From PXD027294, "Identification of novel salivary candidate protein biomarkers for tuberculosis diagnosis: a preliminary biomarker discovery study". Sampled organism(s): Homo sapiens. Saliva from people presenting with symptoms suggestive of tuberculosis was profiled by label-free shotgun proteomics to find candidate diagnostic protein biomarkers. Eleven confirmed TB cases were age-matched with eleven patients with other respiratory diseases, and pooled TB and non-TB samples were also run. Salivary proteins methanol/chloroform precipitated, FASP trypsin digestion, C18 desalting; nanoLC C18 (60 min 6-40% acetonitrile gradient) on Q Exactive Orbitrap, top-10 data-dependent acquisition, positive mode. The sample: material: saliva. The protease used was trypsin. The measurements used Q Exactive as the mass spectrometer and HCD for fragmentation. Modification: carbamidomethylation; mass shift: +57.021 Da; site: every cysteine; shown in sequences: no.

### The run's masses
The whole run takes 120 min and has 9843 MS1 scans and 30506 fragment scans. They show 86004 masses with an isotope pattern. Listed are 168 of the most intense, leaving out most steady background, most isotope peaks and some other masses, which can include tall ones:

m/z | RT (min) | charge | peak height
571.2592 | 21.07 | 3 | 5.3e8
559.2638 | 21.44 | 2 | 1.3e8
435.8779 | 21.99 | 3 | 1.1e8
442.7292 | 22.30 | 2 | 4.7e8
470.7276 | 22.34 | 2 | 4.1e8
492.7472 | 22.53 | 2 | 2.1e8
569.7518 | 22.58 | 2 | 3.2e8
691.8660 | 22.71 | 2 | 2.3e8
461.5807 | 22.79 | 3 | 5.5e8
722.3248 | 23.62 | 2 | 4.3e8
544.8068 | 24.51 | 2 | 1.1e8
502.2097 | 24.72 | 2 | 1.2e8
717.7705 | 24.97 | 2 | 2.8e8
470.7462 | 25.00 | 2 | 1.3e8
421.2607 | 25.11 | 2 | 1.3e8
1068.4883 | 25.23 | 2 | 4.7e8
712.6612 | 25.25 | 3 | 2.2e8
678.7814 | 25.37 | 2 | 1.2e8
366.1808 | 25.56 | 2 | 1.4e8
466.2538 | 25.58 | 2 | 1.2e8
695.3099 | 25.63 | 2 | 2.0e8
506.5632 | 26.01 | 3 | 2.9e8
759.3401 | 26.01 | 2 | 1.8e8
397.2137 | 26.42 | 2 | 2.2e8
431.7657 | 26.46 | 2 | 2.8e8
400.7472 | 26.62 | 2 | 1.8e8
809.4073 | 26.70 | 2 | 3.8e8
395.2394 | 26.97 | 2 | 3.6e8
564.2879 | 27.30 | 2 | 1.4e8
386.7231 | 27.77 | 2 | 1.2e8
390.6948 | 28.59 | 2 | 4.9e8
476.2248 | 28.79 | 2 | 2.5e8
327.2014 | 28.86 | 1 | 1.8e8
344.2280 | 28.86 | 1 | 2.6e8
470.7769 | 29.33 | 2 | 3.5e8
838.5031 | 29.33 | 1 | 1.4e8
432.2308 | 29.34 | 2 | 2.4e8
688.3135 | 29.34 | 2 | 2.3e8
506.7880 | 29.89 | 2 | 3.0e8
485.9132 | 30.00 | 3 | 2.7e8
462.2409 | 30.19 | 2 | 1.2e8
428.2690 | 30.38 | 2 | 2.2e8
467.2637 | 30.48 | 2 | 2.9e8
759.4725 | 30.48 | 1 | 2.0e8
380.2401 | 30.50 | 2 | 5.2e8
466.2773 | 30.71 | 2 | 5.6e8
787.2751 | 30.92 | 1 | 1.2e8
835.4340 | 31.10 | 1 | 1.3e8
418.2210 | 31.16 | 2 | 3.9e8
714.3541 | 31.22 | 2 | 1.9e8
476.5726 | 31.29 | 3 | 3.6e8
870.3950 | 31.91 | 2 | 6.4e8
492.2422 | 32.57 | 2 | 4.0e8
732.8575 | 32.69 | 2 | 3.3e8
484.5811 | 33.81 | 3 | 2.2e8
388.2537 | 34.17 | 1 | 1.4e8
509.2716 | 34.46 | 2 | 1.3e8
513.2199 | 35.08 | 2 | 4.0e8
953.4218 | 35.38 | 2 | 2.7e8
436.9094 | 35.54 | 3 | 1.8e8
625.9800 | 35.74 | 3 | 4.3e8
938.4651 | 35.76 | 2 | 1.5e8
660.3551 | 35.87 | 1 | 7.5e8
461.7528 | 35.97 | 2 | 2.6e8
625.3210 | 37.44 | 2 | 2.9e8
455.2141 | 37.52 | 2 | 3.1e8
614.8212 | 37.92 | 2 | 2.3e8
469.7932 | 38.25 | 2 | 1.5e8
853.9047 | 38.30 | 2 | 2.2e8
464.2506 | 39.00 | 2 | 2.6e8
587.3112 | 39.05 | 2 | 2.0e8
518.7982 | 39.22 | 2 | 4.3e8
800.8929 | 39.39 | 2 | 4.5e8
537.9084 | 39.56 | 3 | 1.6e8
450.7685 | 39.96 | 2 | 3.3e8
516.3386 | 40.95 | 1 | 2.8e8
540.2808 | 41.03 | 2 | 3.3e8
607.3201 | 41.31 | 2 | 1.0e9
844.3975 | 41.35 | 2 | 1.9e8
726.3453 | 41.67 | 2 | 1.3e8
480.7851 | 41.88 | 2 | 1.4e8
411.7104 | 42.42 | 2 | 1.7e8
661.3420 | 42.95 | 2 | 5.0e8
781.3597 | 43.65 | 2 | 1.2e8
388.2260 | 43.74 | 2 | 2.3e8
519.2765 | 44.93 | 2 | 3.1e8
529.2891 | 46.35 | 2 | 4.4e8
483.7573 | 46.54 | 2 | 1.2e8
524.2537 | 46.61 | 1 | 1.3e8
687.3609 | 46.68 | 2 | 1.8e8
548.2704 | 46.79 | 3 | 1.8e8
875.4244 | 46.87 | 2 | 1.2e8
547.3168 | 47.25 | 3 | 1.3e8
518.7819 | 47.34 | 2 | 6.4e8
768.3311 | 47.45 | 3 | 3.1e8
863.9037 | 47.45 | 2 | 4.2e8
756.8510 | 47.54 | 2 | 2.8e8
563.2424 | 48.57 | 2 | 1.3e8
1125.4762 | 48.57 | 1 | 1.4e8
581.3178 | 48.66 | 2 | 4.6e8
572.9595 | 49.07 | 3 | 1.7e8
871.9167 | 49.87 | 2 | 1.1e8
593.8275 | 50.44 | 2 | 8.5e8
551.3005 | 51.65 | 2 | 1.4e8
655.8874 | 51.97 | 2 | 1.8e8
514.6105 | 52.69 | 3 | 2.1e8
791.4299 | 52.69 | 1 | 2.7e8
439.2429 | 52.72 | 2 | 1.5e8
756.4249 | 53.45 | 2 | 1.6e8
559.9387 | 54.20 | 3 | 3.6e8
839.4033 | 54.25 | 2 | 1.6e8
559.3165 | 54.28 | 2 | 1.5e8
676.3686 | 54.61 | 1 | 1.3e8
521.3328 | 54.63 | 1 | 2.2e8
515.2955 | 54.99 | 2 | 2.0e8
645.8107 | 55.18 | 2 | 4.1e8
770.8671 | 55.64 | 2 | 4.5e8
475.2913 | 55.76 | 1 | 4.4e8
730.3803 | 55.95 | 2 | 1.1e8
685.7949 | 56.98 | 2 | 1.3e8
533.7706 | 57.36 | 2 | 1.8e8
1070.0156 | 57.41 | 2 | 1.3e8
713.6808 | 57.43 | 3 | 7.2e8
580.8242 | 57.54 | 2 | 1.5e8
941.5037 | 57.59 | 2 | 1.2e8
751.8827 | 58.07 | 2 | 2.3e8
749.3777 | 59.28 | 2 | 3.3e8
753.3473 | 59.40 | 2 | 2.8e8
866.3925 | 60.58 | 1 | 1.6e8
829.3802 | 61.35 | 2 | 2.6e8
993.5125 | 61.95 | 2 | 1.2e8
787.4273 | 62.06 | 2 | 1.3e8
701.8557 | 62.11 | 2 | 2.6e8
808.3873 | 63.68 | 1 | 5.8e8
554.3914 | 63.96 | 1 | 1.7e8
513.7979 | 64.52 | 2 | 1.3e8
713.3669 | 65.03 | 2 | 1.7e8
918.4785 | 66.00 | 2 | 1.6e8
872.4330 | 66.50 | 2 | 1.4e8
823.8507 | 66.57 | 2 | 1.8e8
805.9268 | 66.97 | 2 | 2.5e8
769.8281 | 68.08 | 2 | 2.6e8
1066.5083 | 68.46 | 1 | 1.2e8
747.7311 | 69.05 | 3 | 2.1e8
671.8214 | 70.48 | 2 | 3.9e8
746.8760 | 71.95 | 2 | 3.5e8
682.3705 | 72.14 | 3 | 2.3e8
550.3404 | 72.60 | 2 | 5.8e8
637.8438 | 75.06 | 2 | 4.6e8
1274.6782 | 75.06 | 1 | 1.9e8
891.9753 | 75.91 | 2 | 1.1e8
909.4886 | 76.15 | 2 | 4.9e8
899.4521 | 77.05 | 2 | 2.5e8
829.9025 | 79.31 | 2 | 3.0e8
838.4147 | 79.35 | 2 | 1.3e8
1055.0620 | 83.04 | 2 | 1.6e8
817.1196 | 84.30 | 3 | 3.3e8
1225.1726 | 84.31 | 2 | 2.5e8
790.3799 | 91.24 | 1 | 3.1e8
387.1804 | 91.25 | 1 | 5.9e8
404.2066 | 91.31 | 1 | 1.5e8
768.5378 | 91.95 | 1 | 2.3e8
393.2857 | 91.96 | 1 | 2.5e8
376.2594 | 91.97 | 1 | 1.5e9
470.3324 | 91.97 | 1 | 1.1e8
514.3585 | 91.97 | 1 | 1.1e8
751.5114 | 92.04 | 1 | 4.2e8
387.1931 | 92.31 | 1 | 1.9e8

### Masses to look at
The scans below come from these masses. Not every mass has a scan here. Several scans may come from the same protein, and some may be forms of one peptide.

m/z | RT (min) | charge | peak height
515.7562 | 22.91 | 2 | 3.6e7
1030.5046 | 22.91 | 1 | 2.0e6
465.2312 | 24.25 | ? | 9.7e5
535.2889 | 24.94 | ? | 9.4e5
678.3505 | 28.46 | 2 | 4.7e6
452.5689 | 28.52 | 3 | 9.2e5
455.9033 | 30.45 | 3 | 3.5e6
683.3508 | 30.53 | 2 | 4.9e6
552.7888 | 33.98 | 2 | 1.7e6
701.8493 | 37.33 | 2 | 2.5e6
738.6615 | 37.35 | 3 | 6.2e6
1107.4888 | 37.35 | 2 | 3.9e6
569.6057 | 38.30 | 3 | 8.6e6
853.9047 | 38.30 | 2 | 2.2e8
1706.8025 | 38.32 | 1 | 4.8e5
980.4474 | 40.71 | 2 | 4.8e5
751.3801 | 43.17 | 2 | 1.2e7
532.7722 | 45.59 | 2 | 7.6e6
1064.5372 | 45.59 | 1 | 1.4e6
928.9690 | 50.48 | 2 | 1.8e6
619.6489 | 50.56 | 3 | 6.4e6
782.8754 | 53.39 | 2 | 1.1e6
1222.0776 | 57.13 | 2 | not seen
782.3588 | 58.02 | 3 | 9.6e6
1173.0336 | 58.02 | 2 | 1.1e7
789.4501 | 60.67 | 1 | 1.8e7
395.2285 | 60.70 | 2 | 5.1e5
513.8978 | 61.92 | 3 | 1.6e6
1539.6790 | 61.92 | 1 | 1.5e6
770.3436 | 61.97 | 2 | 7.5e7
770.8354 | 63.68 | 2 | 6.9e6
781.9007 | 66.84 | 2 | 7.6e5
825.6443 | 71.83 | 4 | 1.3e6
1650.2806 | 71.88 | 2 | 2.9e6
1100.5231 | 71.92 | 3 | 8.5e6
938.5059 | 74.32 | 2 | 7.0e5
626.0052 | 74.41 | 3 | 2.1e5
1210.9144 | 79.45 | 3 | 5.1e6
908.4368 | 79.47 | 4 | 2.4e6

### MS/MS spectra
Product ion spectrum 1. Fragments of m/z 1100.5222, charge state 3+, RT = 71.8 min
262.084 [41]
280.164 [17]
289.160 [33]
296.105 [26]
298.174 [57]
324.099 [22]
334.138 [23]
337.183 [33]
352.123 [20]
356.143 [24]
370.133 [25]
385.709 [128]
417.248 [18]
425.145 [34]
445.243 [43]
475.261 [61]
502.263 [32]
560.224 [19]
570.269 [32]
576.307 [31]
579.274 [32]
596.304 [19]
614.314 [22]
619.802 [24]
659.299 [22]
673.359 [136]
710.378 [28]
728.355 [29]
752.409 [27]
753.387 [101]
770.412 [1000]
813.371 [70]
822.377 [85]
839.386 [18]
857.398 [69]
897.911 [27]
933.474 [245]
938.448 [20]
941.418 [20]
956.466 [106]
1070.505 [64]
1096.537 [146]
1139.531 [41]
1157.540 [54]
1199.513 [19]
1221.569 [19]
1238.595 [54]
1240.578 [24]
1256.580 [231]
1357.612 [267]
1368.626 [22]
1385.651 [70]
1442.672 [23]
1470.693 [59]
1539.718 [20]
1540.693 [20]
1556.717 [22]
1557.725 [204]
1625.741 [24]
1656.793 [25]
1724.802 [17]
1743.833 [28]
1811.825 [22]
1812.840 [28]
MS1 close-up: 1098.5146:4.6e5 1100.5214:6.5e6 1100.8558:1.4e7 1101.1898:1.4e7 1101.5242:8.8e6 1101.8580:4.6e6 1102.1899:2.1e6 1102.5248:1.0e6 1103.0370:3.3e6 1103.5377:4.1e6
Assigned peaks:
  262.084 TC internal
  280.164 b3-18
  289.160 y2
  296.105 CY-28 internal
  298.174 b3
  324.099 CY internal
  337.183 y6^2+
  356.143 PEE internal
  385.709 y7^2+
  417.248 a4
  425.145 TCY internal
  445.243 b4
  475.261 y4
  502.263 b5
  576.307 y5
  596.304 PPTSVN internal
  673.359 y6
  728.355 b7
  753.387 y7-17
  770.412 y7
  839.386 b8-18
  857.398 b8
  933.474 y8
  938.448 b9-18
  956.466 b9
  1070.505 b10
  1096.537 y9
  1139.531 b11-18
  1157.540 b11
  1238.595 b12-18
  1357.612 y11
  1368.626 b13-17
  1385.651 b13
  1442.672 b14
  1470.693 y12
  1540.693 y13-17
  1556.717 b15
  1557.725 y13
  1625.741 b16-18
  1656.793 y14
  1724.802 b17-18
  1743.833 y15
  1811.825 b18-18
  1812.840 b18-18 iso1
Top candidate: SPIFGPEEVNSVEGNSVSITCYYPPTSVNR
Reliability: confident
Source protein: Polymeric immunoglobulin receptor (PIGR, P01833)

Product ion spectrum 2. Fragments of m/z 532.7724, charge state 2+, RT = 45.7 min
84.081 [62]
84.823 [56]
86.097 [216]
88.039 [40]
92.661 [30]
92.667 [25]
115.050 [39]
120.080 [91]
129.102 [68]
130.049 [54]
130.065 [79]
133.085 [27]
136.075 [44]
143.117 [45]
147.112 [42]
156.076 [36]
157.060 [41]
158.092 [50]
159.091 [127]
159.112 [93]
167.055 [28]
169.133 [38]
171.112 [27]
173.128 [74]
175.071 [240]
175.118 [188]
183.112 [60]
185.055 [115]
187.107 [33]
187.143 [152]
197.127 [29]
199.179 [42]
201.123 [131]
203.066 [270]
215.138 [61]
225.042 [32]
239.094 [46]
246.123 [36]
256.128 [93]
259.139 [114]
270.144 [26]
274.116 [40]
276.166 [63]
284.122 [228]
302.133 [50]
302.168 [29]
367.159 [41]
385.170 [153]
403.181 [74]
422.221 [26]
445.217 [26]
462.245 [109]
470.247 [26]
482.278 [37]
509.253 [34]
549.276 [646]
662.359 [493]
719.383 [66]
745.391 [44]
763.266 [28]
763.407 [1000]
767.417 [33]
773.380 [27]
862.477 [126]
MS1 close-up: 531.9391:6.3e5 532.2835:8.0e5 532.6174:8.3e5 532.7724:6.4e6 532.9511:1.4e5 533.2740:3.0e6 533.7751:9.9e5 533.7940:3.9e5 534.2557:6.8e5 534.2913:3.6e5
Assigned peaks:
  84.081 immonium K-17
  86.097 immonium L/I
  88.039 immonium D
  129.102 y1-18
  147.112 y1
  175.071 a2
  185.055 b2-18
  203.066 b2
  284.122 b3-18
  302.133 b3
  745.391 y6-18
  763.407 y6
  862.477 y7
Top candidate: SDVDLMRTK
Reliability: fairly confident
Source protein: IQ domain-containing protein E (IQCE, Q6IPM2)

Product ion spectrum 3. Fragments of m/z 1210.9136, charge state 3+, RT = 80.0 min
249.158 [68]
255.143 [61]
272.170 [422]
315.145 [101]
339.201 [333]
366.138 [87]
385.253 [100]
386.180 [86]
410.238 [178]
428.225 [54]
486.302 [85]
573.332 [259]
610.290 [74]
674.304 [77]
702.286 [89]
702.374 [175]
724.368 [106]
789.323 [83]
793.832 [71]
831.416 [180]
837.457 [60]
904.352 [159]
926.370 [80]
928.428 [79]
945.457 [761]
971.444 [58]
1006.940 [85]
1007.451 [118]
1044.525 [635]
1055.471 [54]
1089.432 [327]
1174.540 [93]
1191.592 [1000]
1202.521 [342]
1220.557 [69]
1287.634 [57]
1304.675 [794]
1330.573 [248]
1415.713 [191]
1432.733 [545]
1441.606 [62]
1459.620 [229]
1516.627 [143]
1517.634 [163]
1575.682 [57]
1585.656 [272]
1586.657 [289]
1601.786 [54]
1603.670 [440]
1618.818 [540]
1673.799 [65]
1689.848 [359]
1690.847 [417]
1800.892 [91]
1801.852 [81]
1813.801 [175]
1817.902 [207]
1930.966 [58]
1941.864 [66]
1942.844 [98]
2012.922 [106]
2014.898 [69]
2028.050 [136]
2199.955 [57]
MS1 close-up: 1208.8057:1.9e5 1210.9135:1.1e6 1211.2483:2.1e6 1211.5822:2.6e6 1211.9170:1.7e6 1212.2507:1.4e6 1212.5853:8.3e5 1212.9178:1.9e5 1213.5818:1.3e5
Assigned peaks:
  249.158 a2
  255.143 y2-17
  272.170 y2
  315.145 WQ internal
  339.201 PIQ internal
  385.253 y3
  386.180 QAW internal
  410.238 PIQA internal
  428.225 WQL internal
  486.302 y4
  573.332 y5
  702.374 y6
  724.368 PIQAWQ internal
  789.323 b7
  793.832 b15-17^2+
  831.416 y7
  904.352 b8
  928.428 y8-17
  945.457 y8
  971.444 b18^2+
  1044.525 y9
  1089.432 b10
  1191.592 y10
  1202.521 b11
  1220.557 b22^2+
  1287.634 y11-17
  1304.675 y11
  1330.573 b12
  1415.713 y12-17
  1432.733 y12
  1441.606 b13-18
  1459.620 b13
  1516.627 b14
  1517.634 b14 iso1
  1575.682 a15
  1585.656 b15-18
  1586.657 b15-17
  1601.786 y13-17
  1603.670 b15
  1618.818 y13
  1689.848 y14
  1690.847 y14 iso1
  1800.892 y15-17
  1813.801 b17
  1817.902 y15
  1941.864 b18
  2012.922 b19
  2028.050 y17
Top candidate: YLCGAHSDGQLQEGSPIQAWQLFVNEESTIPR
Reliability: confident
Source protein: Polymeric immunoglobulin receptor (PIGR, P01833)

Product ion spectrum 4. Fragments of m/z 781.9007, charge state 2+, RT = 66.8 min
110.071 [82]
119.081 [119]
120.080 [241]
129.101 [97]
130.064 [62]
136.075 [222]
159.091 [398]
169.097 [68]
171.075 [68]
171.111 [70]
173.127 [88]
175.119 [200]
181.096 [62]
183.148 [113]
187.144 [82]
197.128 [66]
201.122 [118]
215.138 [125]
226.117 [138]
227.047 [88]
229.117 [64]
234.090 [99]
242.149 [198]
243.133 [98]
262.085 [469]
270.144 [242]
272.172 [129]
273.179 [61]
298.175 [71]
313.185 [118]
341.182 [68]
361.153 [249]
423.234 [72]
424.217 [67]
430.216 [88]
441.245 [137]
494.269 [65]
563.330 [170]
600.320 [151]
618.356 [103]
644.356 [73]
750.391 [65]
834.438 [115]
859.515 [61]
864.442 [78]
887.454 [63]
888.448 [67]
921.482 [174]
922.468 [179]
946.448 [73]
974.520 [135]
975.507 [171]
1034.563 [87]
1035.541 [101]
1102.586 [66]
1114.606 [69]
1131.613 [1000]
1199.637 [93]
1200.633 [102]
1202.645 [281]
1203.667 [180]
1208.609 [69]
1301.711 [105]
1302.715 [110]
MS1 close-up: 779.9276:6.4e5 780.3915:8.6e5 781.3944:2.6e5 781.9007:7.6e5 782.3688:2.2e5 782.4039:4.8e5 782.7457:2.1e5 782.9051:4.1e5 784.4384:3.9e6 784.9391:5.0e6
Assigned peaks:
  120.080 immonium F
  175.119 y1
  234.090 a2
  262.085 b2
  298.175 PLS internal
  361.153 b3
  563.330 y4
  834.438 y7
  921.482 y8
  1034.563 y9
  1131.613 y10
  1202.645 y11
  1301.711 y12
  1302.715 y12 iso1
Top candidate: TCVAPLSGVDFQLR
Reliability: confident
Source protein: Alpha-1B-glycoprotein (A1BG, P04217)

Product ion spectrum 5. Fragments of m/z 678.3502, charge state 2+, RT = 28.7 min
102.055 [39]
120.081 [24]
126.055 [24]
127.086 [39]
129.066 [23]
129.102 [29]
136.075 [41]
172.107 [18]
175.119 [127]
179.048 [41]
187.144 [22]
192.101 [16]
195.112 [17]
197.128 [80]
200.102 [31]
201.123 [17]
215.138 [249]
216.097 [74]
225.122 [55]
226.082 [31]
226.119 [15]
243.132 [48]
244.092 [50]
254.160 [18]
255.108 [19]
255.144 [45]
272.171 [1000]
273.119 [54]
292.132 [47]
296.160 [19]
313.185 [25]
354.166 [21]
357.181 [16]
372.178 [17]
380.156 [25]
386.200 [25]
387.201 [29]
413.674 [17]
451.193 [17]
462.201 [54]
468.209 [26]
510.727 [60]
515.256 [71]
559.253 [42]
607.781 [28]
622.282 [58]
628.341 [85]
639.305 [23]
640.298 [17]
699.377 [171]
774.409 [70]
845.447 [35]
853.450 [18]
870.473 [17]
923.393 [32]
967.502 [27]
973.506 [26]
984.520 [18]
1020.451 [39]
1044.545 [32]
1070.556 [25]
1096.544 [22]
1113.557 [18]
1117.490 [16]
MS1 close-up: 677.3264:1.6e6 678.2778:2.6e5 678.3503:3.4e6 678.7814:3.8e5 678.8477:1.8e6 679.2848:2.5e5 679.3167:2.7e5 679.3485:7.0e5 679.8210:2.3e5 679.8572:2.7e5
Assigned peaks:
  102.055 a1
  175.119 y1
  215.138 a2
  216.097 EN-28 internal
  225.122 b2-18
  226.082 EN-18 internal
  243.132 b2
  244.092 EN internal
  254.160 y2-18
  255.144 y2-17
  272.171 y2
  313.185 AIQ internal
  354.166 b3-18
  372.178 b3
  387.201 y3
  468.209 b4-18
  515.256 y4
  628.341 y5
  639.305 b5-18
  640.298 b5-17
  699.377 y6
  853.450 y7-17
  870.473 y7
  967.502 y8-17
  984.520 y8
  1096.544 y9-17
  1113.557 y9
Top candidate: EIENK[+43.0058]AIQDPR
Reliability: fairly confident
Source protein: Polymeric immunoglobulin receptor (PIGR, P01833)

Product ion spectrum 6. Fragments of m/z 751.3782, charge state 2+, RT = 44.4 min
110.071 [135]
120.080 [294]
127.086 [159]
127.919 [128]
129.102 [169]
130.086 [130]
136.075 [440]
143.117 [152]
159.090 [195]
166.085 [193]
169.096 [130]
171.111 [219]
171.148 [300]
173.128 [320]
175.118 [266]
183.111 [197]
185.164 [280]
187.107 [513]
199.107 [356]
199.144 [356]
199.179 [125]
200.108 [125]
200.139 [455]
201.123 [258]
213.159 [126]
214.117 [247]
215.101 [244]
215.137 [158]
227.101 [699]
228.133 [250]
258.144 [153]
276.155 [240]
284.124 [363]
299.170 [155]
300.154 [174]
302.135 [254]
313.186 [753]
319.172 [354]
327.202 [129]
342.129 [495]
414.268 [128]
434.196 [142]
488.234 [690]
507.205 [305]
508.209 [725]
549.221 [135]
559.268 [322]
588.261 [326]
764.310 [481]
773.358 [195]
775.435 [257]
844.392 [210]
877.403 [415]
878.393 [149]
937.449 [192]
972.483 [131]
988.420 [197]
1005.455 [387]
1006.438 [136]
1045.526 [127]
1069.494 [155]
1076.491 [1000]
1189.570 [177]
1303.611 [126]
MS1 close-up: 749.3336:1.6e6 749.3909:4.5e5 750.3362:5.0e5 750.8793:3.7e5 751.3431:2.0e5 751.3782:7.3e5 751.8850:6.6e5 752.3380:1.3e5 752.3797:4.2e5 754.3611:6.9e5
Assigned peaks:
  171.148 a2
  175.118 y1
  199.144 b2
  299.170 NIA internal
  313.186 b3
  319.172 y3
  327.202 VNI internal
  434.196 y4
  549.221 y5
  764.310 y7
  877.403 y8
  988.420 y9-17
  1005.455 y9
  1076.491 y10
  1189.570 y11
  1303.611 y12
Top candidate: VVNIAQLSQDDSGR
Reliability: fairly confident
Source protein: Polymeric immunoglobulin receptor (PIGR, P01833)

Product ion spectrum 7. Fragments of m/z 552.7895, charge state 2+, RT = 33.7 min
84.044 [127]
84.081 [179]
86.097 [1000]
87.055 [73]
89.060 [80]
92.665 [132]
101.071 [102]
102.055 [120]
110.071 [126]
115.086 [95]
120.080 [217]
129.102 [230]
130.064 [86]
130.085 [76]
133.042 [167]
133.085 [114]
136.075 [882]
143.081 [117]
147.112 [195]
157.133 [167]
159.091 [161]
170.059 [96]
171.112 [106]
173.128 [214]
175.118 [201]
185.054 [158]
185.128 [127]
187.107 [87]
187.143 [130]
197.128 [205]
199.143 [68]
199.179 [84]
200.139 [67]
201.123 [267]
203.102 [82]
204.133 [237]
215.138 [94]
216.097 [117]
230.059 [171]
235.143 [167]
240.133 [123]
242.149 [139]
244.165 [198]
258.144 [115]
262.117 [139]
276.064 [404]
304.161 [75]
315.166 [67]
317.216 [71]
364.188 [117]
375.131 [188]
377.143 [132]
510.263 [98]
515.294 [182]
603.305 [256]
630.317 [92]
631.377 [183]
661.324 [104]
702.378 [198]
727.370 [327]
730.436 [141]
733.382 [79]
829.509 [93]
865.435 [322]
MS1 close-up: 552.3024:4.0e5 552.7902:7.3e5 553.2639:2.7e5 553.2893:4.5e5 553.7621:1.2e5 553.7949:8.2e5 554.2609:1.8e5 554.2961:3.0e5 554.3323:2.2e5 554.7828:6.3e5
Assigned peaks:
  84.081 immonium K-17
  86.097 immonium L/I
  87.055 immonium N
  129.102 y1-18
  130.085 y1-17
  133.042 a1
  147.112 y1
  187.107 y2-17
  204.133 y2
  258.144 y5-17^2+
  276.064 b2
  315.166 VNT internal
  317.216 y3
  375.131 b3
  631.377 y6
  730.436 y7
  829.509 y8
Top candidate: CDVVVNTLGK
Reliability: confident
Source protein: Polymeric immunoglobulin receptor (PIGR, P01833)

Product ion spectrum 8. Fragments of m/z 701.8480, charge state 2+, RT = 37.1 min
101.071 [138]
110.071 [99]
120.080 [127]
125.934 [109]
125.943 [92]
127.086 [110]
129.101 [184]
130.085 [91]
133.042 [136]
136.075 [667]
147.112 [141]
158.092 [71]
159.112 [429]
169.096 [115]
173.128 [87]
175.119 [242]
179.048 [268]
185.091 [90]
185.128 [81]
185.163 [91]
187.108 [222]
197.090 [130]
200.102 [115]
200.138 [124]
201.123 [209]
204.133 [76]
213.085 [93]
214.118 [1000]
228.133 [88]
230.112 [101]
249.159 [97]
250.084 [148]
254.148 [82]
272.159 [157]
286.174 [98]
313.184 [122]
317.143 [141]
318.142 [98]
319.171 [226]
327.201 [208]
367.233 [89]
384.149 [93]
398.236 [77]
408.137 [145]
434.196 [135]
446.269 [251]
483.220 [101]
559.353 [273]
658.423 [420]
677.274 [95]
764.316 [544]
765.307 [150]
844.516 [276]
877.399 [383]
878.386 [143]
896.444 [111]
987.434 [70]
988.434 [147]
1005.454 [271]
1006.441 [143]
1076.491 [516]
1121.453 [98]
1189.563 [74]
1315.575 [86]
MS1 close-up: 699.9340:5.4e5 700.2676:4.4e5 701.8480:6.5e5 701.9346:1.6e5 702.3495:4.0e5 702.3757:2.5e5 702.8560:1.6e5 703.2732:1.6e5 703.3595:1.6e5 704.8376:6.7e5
Relative to scan 6, the neutral mass is about 99.06 Da lighter. Recurring here: that scan's y1, y3, y4, y7, y8, y9, y10 and y11.
Assigned peaks:
  101.071 immonium Q
  158.092 y1-17
  175.119 y1
  197.090 b2-17
  214.118 b2
  313.184 IAQ internal
  319.171 y3
  327.201 b3
  398.236 b4
  434.196 y4
  677.274 y6
  764.316 y7
  877.399 y8
  987.434 y9-18
  988.434 y9-17
  1005.454 y9
  1076.491 y10
  1189.563 y11
Top candidate: VNIAQLSQDDSGR
Reliability: confident
Source protein: Polymeric immunoglobulin receptor (PIGR, P01833)

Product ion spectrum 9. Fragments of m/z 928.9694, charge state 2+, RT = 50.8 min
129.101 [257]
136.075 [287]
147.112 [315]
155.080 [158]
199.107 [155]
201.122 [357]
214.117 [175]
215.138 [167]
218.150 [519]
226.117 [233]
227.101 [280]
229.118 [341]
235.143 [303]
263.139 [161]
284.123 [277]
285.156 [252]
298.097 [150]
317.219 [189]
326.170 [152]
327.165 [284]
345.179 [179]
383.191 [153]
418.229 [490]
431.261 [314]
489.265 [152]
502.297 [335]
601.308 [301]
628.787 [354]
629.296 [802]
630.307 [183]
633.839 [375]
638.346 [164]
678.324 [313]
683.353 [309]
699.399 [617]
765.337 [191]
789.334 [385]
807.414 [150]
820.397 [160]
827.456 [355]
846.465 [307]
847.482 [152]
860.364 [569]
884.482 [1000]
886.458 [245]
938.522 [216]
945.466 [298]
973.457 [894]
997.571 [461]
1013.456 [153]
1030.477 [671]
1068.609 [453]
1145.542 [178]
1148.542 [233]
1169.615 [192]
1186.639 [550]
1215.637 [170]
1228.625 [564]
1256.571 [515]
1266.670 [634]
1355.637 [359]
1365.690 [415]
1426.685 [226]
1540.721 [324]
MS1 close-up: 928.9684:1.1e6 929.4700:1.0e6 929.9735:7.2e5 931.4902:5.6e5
Assigned peaks:
  129.101 y1-18
  147.112 y1
  155.080 GP internal
  199.107 PE-28 internal
  201.122 y2-17
  214.117 NV internal
  218.150 y2
  226.117 b3-18
  227.101 PE internal
  229.118 EV internal
  284.123 GPE internal
  285.156 VAN internal
  298.097 HC internal
  317.219 y3
  326.170 PEV internal
  327.165 b4-18
  345.179 b4
  383.191 GPEV internal
  431.261 y4
  502.297 y5
  601.308 a6
  628.787 b12^2+
  629.296 b6
  678.324 b13^2+
  683.353 y13^2+
  789.334 b7
  807.414 y15^2+
  820.397 b16^2+
  827.456 y8
  860.364 b8
  884.482 y9
  945.466 a9
  973.457 b9
  997.571 y10
  1030.477 b10
  1068.609 y11
  1228.625 y12
  1256.571 b12
  1355.637 b13
  1365.690 y13
  1426.685 b14
  1540.721 b15
Top candidate: GSVTFHCALGPEVANVAK
Reliability: confident
Source protein: Polymeric immunoglobulin receptor (PIGR, P01833)

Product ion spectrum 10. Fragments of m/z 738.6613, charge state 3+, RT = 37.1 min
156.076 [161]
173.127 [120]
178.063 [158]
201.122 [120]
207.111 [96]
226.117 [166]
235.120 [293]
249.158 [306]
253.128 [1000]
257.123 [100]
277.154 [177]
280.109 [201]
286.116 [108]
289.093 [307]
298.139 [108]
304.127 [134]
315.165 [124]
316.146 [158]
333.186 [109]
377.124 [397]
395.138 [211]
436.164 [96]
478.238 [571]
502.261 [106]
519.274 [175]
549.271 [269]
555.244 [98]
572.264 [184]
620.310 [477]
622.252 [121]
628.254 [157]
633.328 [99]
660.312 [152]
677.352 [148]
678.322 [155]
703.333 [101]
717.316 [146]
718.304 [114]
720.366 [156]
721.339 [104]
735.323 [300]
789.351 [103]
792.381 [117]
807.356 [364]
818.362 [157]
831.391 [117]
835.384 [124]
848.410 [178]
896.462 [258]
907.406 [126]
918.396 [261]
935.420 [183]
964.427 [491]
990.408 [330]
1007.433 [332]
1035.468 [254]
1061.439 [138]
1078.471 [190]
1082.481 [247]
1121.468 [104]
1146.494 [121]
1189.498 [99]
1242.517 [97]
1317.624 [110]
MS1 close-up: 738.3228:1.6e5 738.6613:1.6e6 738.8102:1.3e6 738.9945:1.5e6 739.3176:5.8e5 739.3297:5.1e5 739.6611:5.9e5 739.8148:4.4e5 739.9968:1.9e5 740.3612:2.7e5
Assigned peaks:
  173.127 a2
  201.122 b2
  257.123 AGQ internal
  298.139 b3-18
  316.146 b3
  502.261 y4-17
  555.244 b6-17
  572.264 b6
  633.328 y5
  703.333 y6-17
  717.316 b7-18
  718.304 b7-17
  720.366 y6
  735.323 b7
  818.362 y7-17
  831.391 b8-17
  835.384 y7
  848.410 b8
  990.408 y9-17
  1007.433 y9
  1061.439 y10-17
  1078.471 y10
  1189.498 y11-17
Top candidate: LSDAGQYLCQAGDDSNSNK[+43.0058]K
Reliability: fairly confident
Source protein: Polymeric immunoglobulin receptor (PIGR, P01833)

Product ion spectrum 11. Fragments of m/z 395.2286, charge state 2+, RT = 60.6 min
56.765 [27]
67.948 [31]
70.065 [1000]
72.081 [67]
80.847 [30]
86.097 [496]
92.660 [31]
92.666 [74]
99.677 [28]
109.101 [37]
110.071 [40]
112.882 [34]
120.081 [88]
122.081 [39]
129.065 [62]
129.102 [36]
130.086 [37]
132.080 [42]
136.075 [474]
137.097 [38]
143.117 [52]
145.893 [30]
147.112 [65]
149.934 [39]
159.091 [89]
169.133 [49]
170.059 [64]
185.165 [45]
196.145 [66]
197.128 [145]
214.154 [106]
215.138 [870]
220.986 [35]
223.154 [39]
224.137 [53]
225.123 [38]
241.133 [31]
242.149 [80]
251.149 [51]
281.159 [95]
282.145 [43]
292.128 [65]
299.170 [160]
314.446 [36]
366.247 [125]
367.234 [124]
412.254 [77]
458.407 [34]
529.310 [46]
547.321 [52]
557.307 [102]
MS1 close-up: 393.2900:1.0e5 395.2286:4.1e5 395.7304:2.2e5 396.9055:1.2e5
Assigned peaks:
  70.065 immonium P
  72.081 immonium V
  86.097 immonium L/I
  136.075 immonium Y
  197.128 y2-18
  214.154 a2
  215.138 y2
  224.137 b2-18
  225.123 b2-17
  242.149 b2
  281.159 b3-18
  282.145 b3-17
  299.170 b3
  412.254 b4
  557.307 b5-18
Top candidate: QIGLYPV
Reliability: fairly confident
Source protein: Polymeric immunoglobulin receptor (PIGR, P01833)

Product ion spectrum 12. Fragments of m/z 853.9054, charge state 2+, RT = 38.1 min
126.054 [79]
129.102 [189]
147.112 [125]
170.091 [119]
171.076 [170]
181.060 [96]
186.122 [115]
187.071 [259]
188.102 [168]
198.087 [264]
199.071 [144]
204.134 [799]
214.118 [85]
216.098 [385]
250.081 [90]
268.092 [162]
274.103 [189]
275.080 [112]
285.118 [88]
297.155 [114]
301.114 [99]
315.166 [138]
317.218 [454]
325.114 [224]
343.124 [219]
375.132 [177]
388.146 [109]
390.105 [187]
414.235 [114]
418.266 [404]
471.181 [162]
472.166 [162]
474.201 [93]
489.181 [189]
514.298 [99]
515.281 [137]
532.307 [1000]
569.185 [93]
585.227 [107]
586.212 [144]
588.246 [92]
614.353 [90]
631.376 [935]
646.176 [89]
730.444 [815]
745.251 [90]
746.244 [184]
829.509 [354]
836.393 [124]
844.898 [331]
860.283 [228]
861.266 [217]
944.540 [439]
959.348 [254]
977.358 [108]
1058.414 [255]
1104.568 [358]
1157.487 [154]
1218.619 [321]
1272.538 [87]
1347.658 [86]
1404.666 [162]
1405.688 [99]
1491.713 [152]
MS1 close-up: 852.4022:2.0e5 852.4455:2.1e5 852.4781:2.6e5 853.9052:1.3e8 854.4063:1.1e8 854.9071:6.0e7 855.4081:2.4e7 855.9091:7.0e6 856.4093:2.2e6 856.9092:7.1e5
Relative to scan 7, this peptide measures about 602.23 Da heavier. Recurring here: that scan's y1, y2, y3, y6, y7 and y8. Shifted by that mass: that scan's b3 to 977.358 (b9 here).
Assigned peaks:
  129.102 y1-18
  147.112 y1
  186.122 y2-18
  187.071 GE internal
  188.102 a2
  198.087 b2-18
  199.071 b2-17
  204.134 y2
  214.118 VN internal
  216.098 b2
  274.103 SGE internal
  275.080 NC internal
  285.118 b3-18
  297.155 VNT-18 internal
  301.114 GEN internal
  315.166 VNT internal
  317.218 y3
  343.124 b4-17
  375.132 CDV internal
  388.146 SGEN internal
  390.105 NCD internal
  414.235 VVNT internal
  418.266 y4
  471.181 b5-18
  472.166 b5-17
  474.201 CDVV internal
  514.298 y5-18
  515.281 y5-17
  532.307 y5
  585.227 b6-18
  586.212 b6-17
  614.353 y6-17
  631.376 y6
  730.444 y7
  745.251 b7-18
  746.244 b7-17
  829.509 y8
  844.898 precursor-18^2+
  860.283 b8-18
  861.266 b8-17
  944.540 y9
  959.348 b9-18
  977.358 b9
  1058.414 b10-18
  1104.568 y10
  1157.487 b11-18
  1218.619 y11
  1347.658 y12
  1404.666 y13
  1491.713 y14
Top candidate: QSSGENCDVVVNTLGK
Reliability: confident
Source protein: Polymeric immunoglobulin receptor (PIGR, P01833)

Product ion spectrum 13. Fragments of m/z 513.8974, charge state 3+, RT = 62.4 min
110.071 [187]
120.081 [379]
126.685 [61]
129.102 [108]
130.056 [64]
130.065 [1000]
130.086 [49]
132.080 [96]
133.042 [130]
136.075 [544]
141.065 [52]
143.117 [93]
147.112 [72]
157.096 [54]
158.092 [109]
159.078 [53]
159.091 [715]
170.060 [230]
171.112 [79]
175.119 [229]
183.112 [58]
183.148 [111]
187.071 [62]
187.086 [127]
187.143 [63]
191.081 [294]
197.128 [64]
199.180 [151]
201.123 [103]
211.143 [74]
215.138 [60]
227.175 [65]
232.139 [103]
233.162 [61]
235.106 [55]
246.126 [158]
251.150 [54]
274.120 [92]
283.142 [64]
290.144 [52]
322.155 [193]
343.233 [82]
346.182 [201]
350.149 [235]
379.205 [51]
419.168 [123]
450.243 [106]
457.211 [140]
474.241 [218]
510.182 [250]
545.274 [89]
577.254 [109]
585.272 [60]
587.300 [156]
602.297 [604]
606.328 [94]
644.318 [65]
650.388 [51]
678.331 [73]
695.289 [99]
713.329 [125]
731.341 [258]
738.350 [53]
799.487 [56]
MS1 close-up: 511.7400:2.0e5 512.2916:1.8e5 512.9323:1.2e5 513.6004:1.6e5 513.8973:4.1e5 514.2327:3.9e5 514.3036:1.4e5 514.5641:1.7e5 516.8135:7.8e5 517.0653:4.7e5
Assigned peaks:
  133.042 immonium C(cam)
  136.075 immonium Y
  158.092 y1-17
  159.091 immonium W
  175.119 y1
  187.071 EG internal
  232.139 y2
  246.126 CL-28 internal
  274.120 CL internal
  322.155 a2
  346.182 y3
  350.149 b2
  457.211 y4-17
  474.241 y4
  510.182 b3
  545.274 y5
  585.272 y6-17
  602.297 y6
  713.329 y7-18
  731.341 y7
Top candidate: YWCLWEGAQNGR
Reliability: confident
Source protein: Polymeric immunoglobulin receptor (PIGR, P01833)

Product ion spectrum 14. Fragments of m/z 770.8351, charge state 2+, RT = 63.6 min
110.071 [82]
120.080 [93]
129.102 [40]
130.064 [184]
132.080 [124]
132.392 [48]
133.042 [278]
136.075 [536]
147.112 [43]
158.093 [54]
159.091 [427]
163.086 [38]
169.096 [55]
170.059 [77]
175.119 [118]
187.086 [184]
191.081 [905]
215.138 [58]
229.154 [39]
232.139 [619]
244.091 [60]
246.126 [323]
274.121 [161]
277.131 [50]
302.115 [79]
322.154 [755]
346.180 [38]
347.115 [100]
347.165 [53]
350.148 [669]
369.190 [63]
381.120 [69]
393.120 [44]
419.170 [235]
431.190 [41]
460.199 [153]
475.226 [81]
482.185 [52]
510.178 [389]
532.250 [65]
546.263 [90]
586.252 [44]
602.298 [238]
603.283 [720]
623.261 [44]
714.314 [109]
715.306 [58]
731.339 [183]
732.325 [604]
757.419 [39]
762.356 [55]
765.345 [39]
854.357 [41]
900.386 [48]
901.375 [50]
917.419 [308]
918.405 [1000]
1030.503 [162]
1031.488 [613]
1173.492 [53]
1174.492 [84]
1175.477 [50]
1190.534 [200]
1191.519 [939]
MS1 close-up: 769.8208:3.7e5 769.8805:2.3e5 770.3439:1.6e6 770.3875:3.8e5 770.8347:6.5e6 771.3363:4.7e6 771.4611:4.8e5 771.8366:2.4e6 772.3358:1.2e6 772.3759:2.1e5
Relative to scan 13, the neutral mass is about 0.99 Da heavier. Recurring here: that scan's b2, b3, y1 and y2. Moved by the same mass: that scan's y3 to 347.165, y4 to 475.226, y5 to 546.263, y6 to 603.283, y7 to 732.325.
Assigned peaks:
  133.042 immonium C(cam)
  136.075 immonium Y
  158.093 y1-17
  159.091 immonium W
  175.119 y1
  232.139 y2
  244.091 QN[+0.9840] internal
  246.126 CL-28 internal
  274.121 CL internal
  322.154 a2
  347.115 WC internal
  347.165 y3
  350.148 b2
  460.199 WCL internal
  475.226 y4
  482.185 a3
  510.178 b3
  546.263 y5
  586.252 y6-17
  603.283 y6
  623.261 b4
  714.314 y7-18
  715.306 y7-17
  732.325 y7
  900.386 y8-18
  901.375 y8-17
  918.405 y8
  1031.488 y9
  1174.492 y10-17
  1191.519 y10
Top candidate: YWCLWEGAQN[+0.9840]GR
Reliability: confident
Source protein: Polymeric immunoglobulin receptor (PIGR, P01833)

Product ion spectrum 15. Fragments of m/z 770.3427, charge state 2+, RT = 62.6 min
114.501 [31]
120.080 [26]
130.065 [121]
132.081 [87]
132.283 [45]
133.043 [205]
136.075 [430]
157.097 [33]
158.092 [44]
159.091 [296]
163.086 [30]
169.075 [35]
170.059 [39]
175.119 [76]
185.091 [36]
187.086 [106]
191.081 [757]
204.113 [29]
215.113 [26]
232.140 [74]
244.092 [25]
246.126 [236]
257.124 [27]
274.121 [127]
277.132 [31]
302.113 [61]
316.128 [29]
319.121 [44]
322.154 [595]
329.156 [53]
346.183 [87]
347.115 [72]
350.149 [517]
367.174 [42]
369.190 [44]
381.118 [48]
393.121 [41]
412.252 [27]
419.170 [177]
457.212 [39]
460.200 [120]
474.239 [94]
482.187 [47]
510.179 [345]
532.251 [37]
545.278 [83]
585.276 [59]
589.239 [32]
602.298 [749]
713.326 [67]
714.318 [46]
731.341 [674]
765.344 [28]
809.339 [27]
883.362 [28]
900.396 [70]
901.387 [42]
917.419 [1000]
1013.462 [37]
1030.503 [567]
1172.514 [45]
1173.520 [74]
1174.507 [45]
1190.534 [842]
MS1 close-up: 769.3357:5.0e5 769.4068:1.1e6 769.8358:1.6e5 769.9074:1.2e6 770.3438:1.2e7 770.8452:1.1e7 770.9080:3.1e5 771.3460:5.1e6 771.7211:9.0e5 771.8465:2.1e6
The same neutral mass as scan 13, in a different charge state and at about the same time. Recurring here: scan 13's b3, y1, y2, y3, y4, y5, y6 and y7.
Assigned peaks:
  133.043 immonium C(cam)
  136.075 immonium Y
  158.092 y1-17
  159.091 immonium W
  175.119 y1
  215.113 y2-17
  232.140 y2
  246.126 CL-28 internal
  257.124 GAQ internal
  274.121 CL internal
  316.128 WE internal
  319.121 WC-28 internal
  322.154 a2
  329.156 y3-17
  346.183 y3
  347.115 WC internal
  350.149 b2
  457.212 y4-17
  460.200 WCL internal
  474.239 y4
  482.187 a3
  510.179 b3
  545.278 y5
  585.276 y6-17
  589.239 CLWE internal
  602.298 y6
  713.326 y7-18
  714.318 y7-17
  731.341 y7
  809.339 b5
  900.396 y8-17
  917.419 y8
  1030.503 y9
  1172.514 y10-18
  1190.534 y10
Top candidate: YWCLWEGAQNGR
Reliability: confident
Source protein: Polymeric immunoglobulin receptor (PIGR, P01833)

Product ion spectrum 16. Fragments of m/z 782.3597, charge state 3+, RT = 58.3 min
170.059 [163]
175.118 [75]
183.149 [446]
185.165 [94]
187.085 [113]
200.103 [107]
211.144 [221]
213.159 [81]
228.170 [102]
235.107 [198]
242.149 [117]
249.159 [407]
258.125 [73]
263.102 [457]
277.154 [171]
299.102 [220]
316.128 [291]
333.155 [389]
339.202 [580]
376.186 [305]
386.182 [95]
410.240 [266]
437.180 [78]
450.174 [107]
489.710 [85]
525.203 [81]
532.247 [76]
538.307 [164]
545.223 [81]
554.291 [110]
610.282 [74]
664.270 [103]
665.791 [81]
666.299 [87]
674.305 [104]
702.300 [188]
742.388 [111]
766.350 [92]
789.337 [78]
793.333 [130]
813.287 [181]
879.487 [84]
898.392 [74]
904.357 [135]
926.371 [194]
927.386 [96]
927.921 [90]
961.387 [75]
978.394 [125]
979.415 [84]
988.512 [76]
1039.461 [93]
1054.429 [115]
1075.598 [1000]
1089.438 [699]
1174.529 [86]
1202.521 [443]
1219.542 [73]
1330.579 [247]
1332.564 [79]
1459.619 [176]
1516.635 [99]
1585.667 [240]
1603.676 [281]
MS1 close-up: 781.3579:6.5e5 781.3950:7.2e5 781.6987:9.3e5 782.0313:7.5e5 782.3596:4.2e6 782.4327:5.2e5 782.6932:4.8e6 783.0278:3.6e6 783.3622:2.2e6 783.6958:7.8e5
Against scan 3, this peptide measures about 1285.66 Da lighter. Shared peaks include that scan's b7, b8, b10, b11, b12, b13, b14 and b15. Moved by the same mass: scan 3's y13 to 333.155 (y2 here), y15 to 532.247 (y4 here), y17 to 742.388 (y6 here).
Assigned peaks:
  249.159 a2
  277.154 b2
  316.128 y2-17
  333.155 y2
  339.202 PIQ internal
  386.182 y3-18
  410.240 PIQA internal
  437.180 b3
  532.247 y4
  545.223 b10^2+
  665.791 b12^2+
  674.305 a6
  702.300 b6
  742.388 y6
  789.337 b7
  793.333 b15-18^2+
  898.392 b17-18^2+
  904.357 b8
  961.387 b9
  1089.438 b10
  1174.529 a11
  1202.521 b11
  1330.579 b12
  1459.619 b13
  1516.635 b14
  1585.667 b15-18
  1603.676 b15
Top candidate: YLCGAHSDGQLQEGSPIQAWQ
Reliability: confident
Source protein: Polymeric immunoglobulin receptor (PIGR, P01833)

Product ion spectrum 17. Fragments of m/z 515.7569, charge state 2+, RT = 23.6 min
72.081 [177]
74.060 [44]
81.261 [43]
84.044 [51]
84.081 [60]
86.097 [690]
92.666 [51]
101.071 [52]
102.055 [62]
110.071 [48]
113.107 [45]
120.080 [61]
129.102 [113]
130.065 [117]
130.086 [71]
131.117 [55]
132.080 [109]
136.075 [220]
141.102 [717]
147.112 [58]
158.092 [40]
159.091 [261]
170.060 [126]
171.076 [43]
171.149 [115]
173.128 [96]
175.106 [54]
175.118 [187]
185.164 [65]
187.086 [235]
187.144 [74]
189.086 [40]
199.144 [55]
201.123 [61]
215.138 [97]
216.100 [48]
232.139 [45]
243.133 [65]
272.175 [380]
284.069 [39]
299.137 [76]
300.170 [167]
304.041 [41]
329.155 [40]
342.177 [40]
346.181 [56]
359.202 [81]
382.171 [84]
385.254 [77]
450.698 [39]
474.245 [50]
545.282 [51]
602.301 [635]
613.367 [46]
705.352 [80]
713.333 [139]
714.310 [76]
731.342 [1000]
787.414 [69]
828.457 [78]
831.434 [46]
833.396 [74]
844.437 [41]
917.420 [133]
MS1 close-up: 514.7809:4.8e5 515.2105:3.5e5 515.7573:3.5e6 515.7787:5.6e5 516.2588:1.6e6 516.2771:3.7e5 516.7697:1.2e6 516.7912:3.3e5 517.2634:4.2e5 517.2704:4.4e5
Compared with scan 13, the neutral mass is about 509.17 Da lighter. Shared peaks include that scan's y1, y2, y3, y4, y5, y6 and y7.
Assigned peaks:
  84.044 immonium E-18
  86.097 immonium L/I
  101.071 immonium Q
  102.055 immonium E
  158.092 y1-17
  159.091 immonium W
  175.118 y1
  232.139 y2
  272.175 a2
  300.170 b2
  329.155 y3-17
  346.181 y3
  450.698 y8-17^2+
  474.245 y4
  545.282 y5
  602.301 y6
  713.333 y7-18
  714.310 y7-17
  731.342 y7
  917.420 y8
Top candidate: LWEGAQNGR
Reliability: confident
Source protein: Polymeric immunoglobulin receptor (PIGR, P01833)

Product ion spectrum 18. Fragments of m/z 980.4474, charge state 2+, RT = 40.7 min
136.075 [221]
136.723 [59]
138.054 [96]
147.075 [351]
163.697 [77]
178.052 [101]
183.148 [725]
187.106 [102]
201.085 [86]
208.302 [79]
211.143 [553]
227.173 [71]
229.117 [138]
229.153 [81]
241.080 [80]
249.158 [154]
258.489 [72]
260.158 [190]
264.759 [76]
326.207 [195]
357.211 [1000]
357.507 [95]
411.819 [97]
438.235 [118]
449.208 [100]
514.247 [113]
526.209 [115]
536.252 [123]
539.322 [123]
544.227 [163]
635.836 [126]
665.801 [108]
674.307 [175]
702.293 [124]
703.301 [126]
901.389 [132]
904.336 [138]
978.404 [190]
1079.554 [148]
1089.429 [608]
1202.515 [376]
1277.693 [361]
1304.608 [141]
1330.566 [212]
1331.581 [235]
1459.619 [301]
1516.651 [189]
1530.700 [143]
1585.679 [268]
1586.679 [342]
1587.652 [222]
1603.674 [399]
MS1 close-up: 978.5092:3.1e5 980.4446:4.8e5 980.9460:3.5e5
Relative to scan 16, the neutral mass is about 385.18 Da lighter. The peaks in common include that scan's b6, b10, b11, b12, b12^2+, b13, b14 and b15. Moved by the same mass: that scan's y4 to 147.075 (y1 here), y6 to 357.211 (y3 here).
Assigned peaks:
  136.075 immonium Y
  147.075 y1
  183.148 PI-28 internal
  211.143 PI internal
  249.158 a2
  260.158 y2
  357.211 y3
  665.801 b12^2+
  674.307 a6
  702.293 b6
  904.336 b8
  1089.429 b10
  1202.515 b11
  1330.566 b12
  1331.581 b12 iso1
  1459.619 b13
  1516.651 b14
  1585.679 b15-18
  1586.679 b15-18 iso1
  1603.674 b15
Top candidate: YLCGAHSDGQLQEGSPIQ
Reliability: confident
Source protein: Polymeric immunoglobulin receptor (PIGR, P01833)

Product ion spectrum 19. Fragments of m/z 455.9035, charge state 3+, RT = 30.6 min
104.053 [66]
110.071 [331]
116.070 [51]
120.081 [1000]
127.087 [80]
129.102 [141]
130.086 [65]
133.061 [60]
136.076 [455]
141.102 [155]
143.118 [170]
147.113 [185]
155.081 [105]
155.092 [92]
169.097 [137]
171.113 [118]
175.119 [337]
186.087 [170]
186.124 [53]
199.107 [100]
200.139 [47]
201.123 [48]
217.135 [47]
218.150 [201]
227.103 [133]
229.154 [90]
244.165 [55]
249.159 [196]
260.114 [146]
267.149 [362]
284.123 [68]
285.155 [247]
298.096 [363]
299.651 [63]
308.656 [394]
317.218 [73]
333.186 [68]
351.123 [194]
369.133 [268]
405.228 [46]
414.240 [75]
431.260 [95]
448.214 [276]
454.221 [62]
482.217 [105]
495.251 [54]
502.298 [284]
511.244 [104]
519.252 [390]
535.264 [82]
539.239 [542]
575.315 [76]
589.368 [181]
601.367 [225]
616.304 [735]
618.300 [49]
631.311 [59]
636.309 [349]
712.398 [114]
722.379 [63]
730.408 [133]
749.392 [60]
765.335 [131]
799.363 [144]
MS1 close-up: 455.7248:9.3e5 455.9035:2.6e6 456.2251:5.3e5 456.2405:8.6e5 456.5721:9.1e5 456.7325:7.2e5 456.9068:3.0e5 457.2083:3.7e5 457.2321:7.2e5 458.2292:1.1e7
Compared with scan 9, this peptide measures about 491.24 Da lighter. Shared peaks include that scan's y1, y2, y3, y4 and y5. Shifted by that mass: scan 9's b7 to 298.096 (b2 here), b8 to 369.133 (b3 here), b9 to 482.217 (b4 here), b10 to 539.239 (b5 here), b12 to 765.335 (b7 here).
Assigned peaks:
  110.071 immonium H
  129.102 y1-18
  130.086 y1-17
  147.113 y1
  200.139 y2-18
  201.123 y2-17
  218.150 y2
  284.123 GPE internal
  285.155 VAN internal
  298.096 b2
  317.218 y3
  351.123 b3-18
  369.133 b3
  405.228 y8-18^2+
  431.260 y4
  454.221 a4
  482.217 b4
  502.298 y5
  511.244 a5
  539.239 b5
  601.367 y6
  712.398 y7-18
  730.408 y7
  765.335 b7
Top candidate: HCALGPEVANVAK
Reliability: confident
Source protein: Polymeric immunoglobulin receptor (PIGR, P01833)

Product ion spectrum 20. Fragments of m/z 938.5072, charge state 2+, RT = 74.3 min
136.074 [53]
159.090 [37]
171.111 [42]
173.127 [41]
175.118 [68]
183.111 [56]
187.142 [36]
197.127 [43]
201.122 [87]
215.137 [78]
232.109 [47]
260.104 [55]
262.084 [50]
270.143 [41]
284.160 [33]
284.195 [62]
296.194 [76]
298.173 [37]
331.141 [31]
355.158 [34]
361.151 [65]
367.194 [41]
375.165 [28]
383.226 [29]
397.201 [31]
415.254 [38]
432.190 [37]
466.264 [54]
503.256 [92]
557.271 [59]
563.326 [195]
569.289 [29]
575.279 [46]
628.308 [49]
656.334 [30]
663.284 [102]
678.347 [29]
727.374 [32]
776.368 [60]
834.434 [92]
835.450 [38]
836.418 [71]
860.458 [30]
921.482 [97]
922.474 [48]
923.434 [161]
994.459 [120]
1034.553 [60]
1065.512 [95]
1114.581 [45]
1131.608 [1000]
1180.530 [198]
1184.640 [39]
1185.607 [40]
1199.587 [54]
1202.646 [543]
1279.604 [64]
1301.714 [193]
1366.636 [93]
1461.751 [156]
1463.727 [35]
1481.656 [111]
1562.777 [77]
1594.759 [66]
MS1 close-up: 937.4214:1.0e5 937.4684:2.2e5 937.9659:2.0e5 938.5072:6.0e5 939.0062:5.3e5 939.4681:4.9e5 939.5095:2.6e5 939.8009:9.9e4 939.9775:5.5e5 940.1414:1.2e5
Compared with scan 4, the neutral mass is about 313.21 Da heavier. Recurring here: scan 4's y1, y4, y7, y8, y9, y10, y11 and y12.
Assigned peaks:
  171.111 VA internal
  173.127 a2
  175.118 y1
  183.111 b2-18
  187.142 TL-28 internal
  197.127 TL-18 internal
  201.122 b2
  215.137 TL internal
  232.109 CV-28 internal
  260.104 CV internal
  262.084 TC internal
  296.194 b3-18
  298.173 PLS internal
  331.141 CVA internal
  361.151 TCV internal
  375.165 LTC internal
  415.254 b4
  432.190 TCVA internal
  557.271 b5-18
  563.326 y4
  569.289 PLSGVD internal
  575.279 b5
  656.334 b6-18
  678.347 y5
  727.374 b7-18
  834.434 y7
  921.482 y8
  1034.553 y9
  1114.581 y10-17
  1131.608 y10
  1184.640 y11-18
  1185.607 y11-17
  1202.646 y11
  1301.714 y12
  1461.751 y13
  1562.777 y14
Top candidate: VTLTCVAPLSGVDFQLR
Reliability: confident
Source protein: Alpha-1B-glycoprotein (A1BG, P04217)

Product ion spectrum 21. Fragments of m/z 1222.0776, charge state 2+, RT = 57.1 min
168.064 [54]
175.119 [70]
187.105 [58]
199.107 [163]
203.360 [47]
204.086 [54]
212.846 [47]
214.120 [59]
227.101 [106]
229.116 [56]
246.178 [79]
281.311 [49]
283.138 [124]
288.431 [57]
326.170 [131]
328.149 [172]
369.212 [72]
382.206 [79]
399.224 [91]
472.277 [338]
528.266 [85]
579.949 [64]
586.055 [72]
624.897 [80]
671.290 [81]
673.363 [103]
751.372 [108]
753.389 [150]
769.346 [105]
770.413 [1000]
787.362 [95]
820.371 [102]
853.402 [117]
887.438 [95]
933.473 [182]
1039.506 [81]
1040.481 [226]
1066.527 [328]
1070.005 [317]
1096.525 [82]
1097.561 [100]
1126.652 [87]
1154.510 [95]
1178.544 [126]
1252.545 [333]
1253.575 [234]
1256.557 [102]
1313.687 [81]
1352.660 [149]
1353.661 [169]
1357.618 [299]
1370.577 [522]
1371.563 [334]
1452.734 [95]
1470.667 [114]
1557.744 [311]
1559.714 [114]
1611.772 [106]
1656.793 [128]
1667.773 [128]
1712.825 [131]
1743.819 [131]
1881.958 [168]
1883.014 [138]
Against scan 1, the neutral mass is about 856.40 Da lighter. The peaks in common include scan 1's y6, y7, y8, y9, y11, y13, y14 and y15.
Assigned peaks:
  175.119 y1
  214.120 b2
  283.138 b3-18
  382.206 b4-18
  673.363 y6
  753.389 y7-17
  769.346 b8-18
  770.413 y7
  787.362 b8
  933.473 y8
  1096.525 y9
  1256.557 y10
  1357.618 y11
  1557.744 y13
  1656.793 y14
  1743.819 y15
Top candidate: VNSVEGNSVSITCYYPPTSVNR
Reliability: confident
Source protein: Polymeric immunoglobulin receptor (PIGR, P01833)

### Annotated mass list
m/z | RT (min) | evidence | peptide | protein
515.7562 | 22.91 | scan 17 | LWEGAQNGR | PIGR
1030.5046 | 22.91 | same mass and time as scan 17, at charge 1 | LWEGAQNGR | PIGR
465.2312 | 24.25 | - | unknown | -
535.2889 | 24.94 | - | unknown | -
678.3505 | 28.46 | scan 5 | EIENK[+43.0058]AIQDPR | PIGR
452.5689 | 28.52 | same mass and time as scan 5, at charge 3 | EIENK[+43.0058]AIQDPR | PIGR
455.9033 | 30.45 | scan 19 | HCALGPEVANVAK | PIGR
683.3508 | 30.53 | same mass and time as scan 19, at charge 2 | HCALGPEVANVAK | PIGR
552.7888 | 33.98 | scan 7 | CDVVVNTLGK | PIGR
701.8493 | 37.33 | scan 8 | VNIAQLSQDDSGR | PIGR
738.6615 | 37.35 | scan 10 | LSDAGQYLCQAGDDSNSNK[+43.0058]K | PIGR
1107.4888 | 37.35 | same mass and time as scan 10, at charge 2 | LSDAGQYLCQAGDDSNSNK[+43.0058]K | PIGR
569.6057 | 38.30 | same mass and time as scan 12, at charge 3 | QSSGENCDVVVNTLGK | PIGR
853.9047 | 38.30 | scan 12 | QSSGENCDVVVNTLGK | PIGR
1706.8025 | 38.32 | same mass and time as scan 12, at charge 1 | QSSGENCDVVVNTLGK | PIGR
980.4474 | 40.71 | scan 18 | YLCGAHSDGQLQEGSPIQ | PIGR
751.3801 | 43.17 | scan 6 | VVNIAQLSQDDSGR | PIGR
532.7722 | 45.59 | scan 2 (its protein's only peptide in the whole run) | SDVDLMRTK | IQCE (rests on one peptide)
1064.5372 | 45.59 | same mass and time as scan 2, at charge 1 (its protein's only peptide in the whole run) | SDVDLMRTK | IQCE (rests on one peptide)
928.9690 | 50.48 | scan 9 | GSVTFHCALGPEVANVAK | PIGR
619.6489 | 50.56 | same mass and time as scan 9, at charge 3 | GSVTFHCALGPEVANVAK | PIGR
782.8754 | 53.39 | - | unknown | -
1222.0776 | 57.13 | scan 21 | VNSVEGNSVSITCYYPPTSVNR | PIGR
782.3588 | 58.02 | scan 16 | YLCGAHSDGQLQEGSPIQAWQ | PIGR
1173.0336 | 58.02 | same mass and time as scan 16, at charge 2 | YLCGAHSDGQLQEGSPIQAWQ | PIGR
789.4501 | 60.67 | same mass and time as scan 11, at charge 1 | QIGLYPV | PIGR
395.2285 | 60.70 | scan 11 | QIGLYPV | PIGR
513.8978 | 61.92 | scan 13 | YWCLWEGAQNGR | PIGR
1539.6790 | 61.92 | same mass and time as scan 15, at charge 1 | YWCLWEGAQNGR | PIGR
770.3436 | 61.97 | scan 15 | YWCLWEGAQNGR | PIGR
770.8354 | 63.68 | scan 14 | YWCLWEGAQN[+0.9840]GR | PIGR
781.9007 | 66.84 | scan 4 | TCVAPLSGVDFQLR | A1BG
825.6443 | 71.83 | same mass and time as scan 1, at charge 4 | SPIFGPEEVNSVEGNSVSITCYYPPTSVNR | PIGR
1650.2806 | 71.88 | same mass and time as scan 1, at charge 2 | SPIFGPEEVNSVEGNSVSITCYYPPTSVNR | PIGR
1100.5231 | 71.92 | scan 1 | SPIFGPEEVNSVEGNSVSITCYYPPTSVNR | PIGR
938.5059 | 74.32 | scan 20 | VTLTCVAPLSGVDFQLR | A1BG
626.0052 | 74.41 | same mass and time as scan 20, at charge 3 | VTLTCVAPLSGVDFQLR | A1BG
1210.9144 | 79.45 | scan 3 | YLCGAHSDGQLQEGSPIQAWQLFVNEESTIPR | PIGR
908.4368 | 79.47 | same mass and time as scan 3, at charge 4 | YLCGAHSDGQLQEGSPIQAWQLFVNEESTIPR | PIGR

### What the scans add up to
- Scans 1, 3, 5, 6, 7, 8, 9, 10, 11, 12, 13, 14, 15, 16, 17, 18, 19 and 21: 16 peptides of Polymeric immunoglobulin receptor (PIGR, P01833). These scans cover residues 20-49, 94-107, 168-174, 212-231, 251-268, 273-288, 323-354, 383-394 and 593-603 of its 764 residues.
- Scans 4 and 20: 2 peptides of Alpha-1B-glycoprotein (A1BG, P04217). These scans cover residues 228-244 of its 495 residues.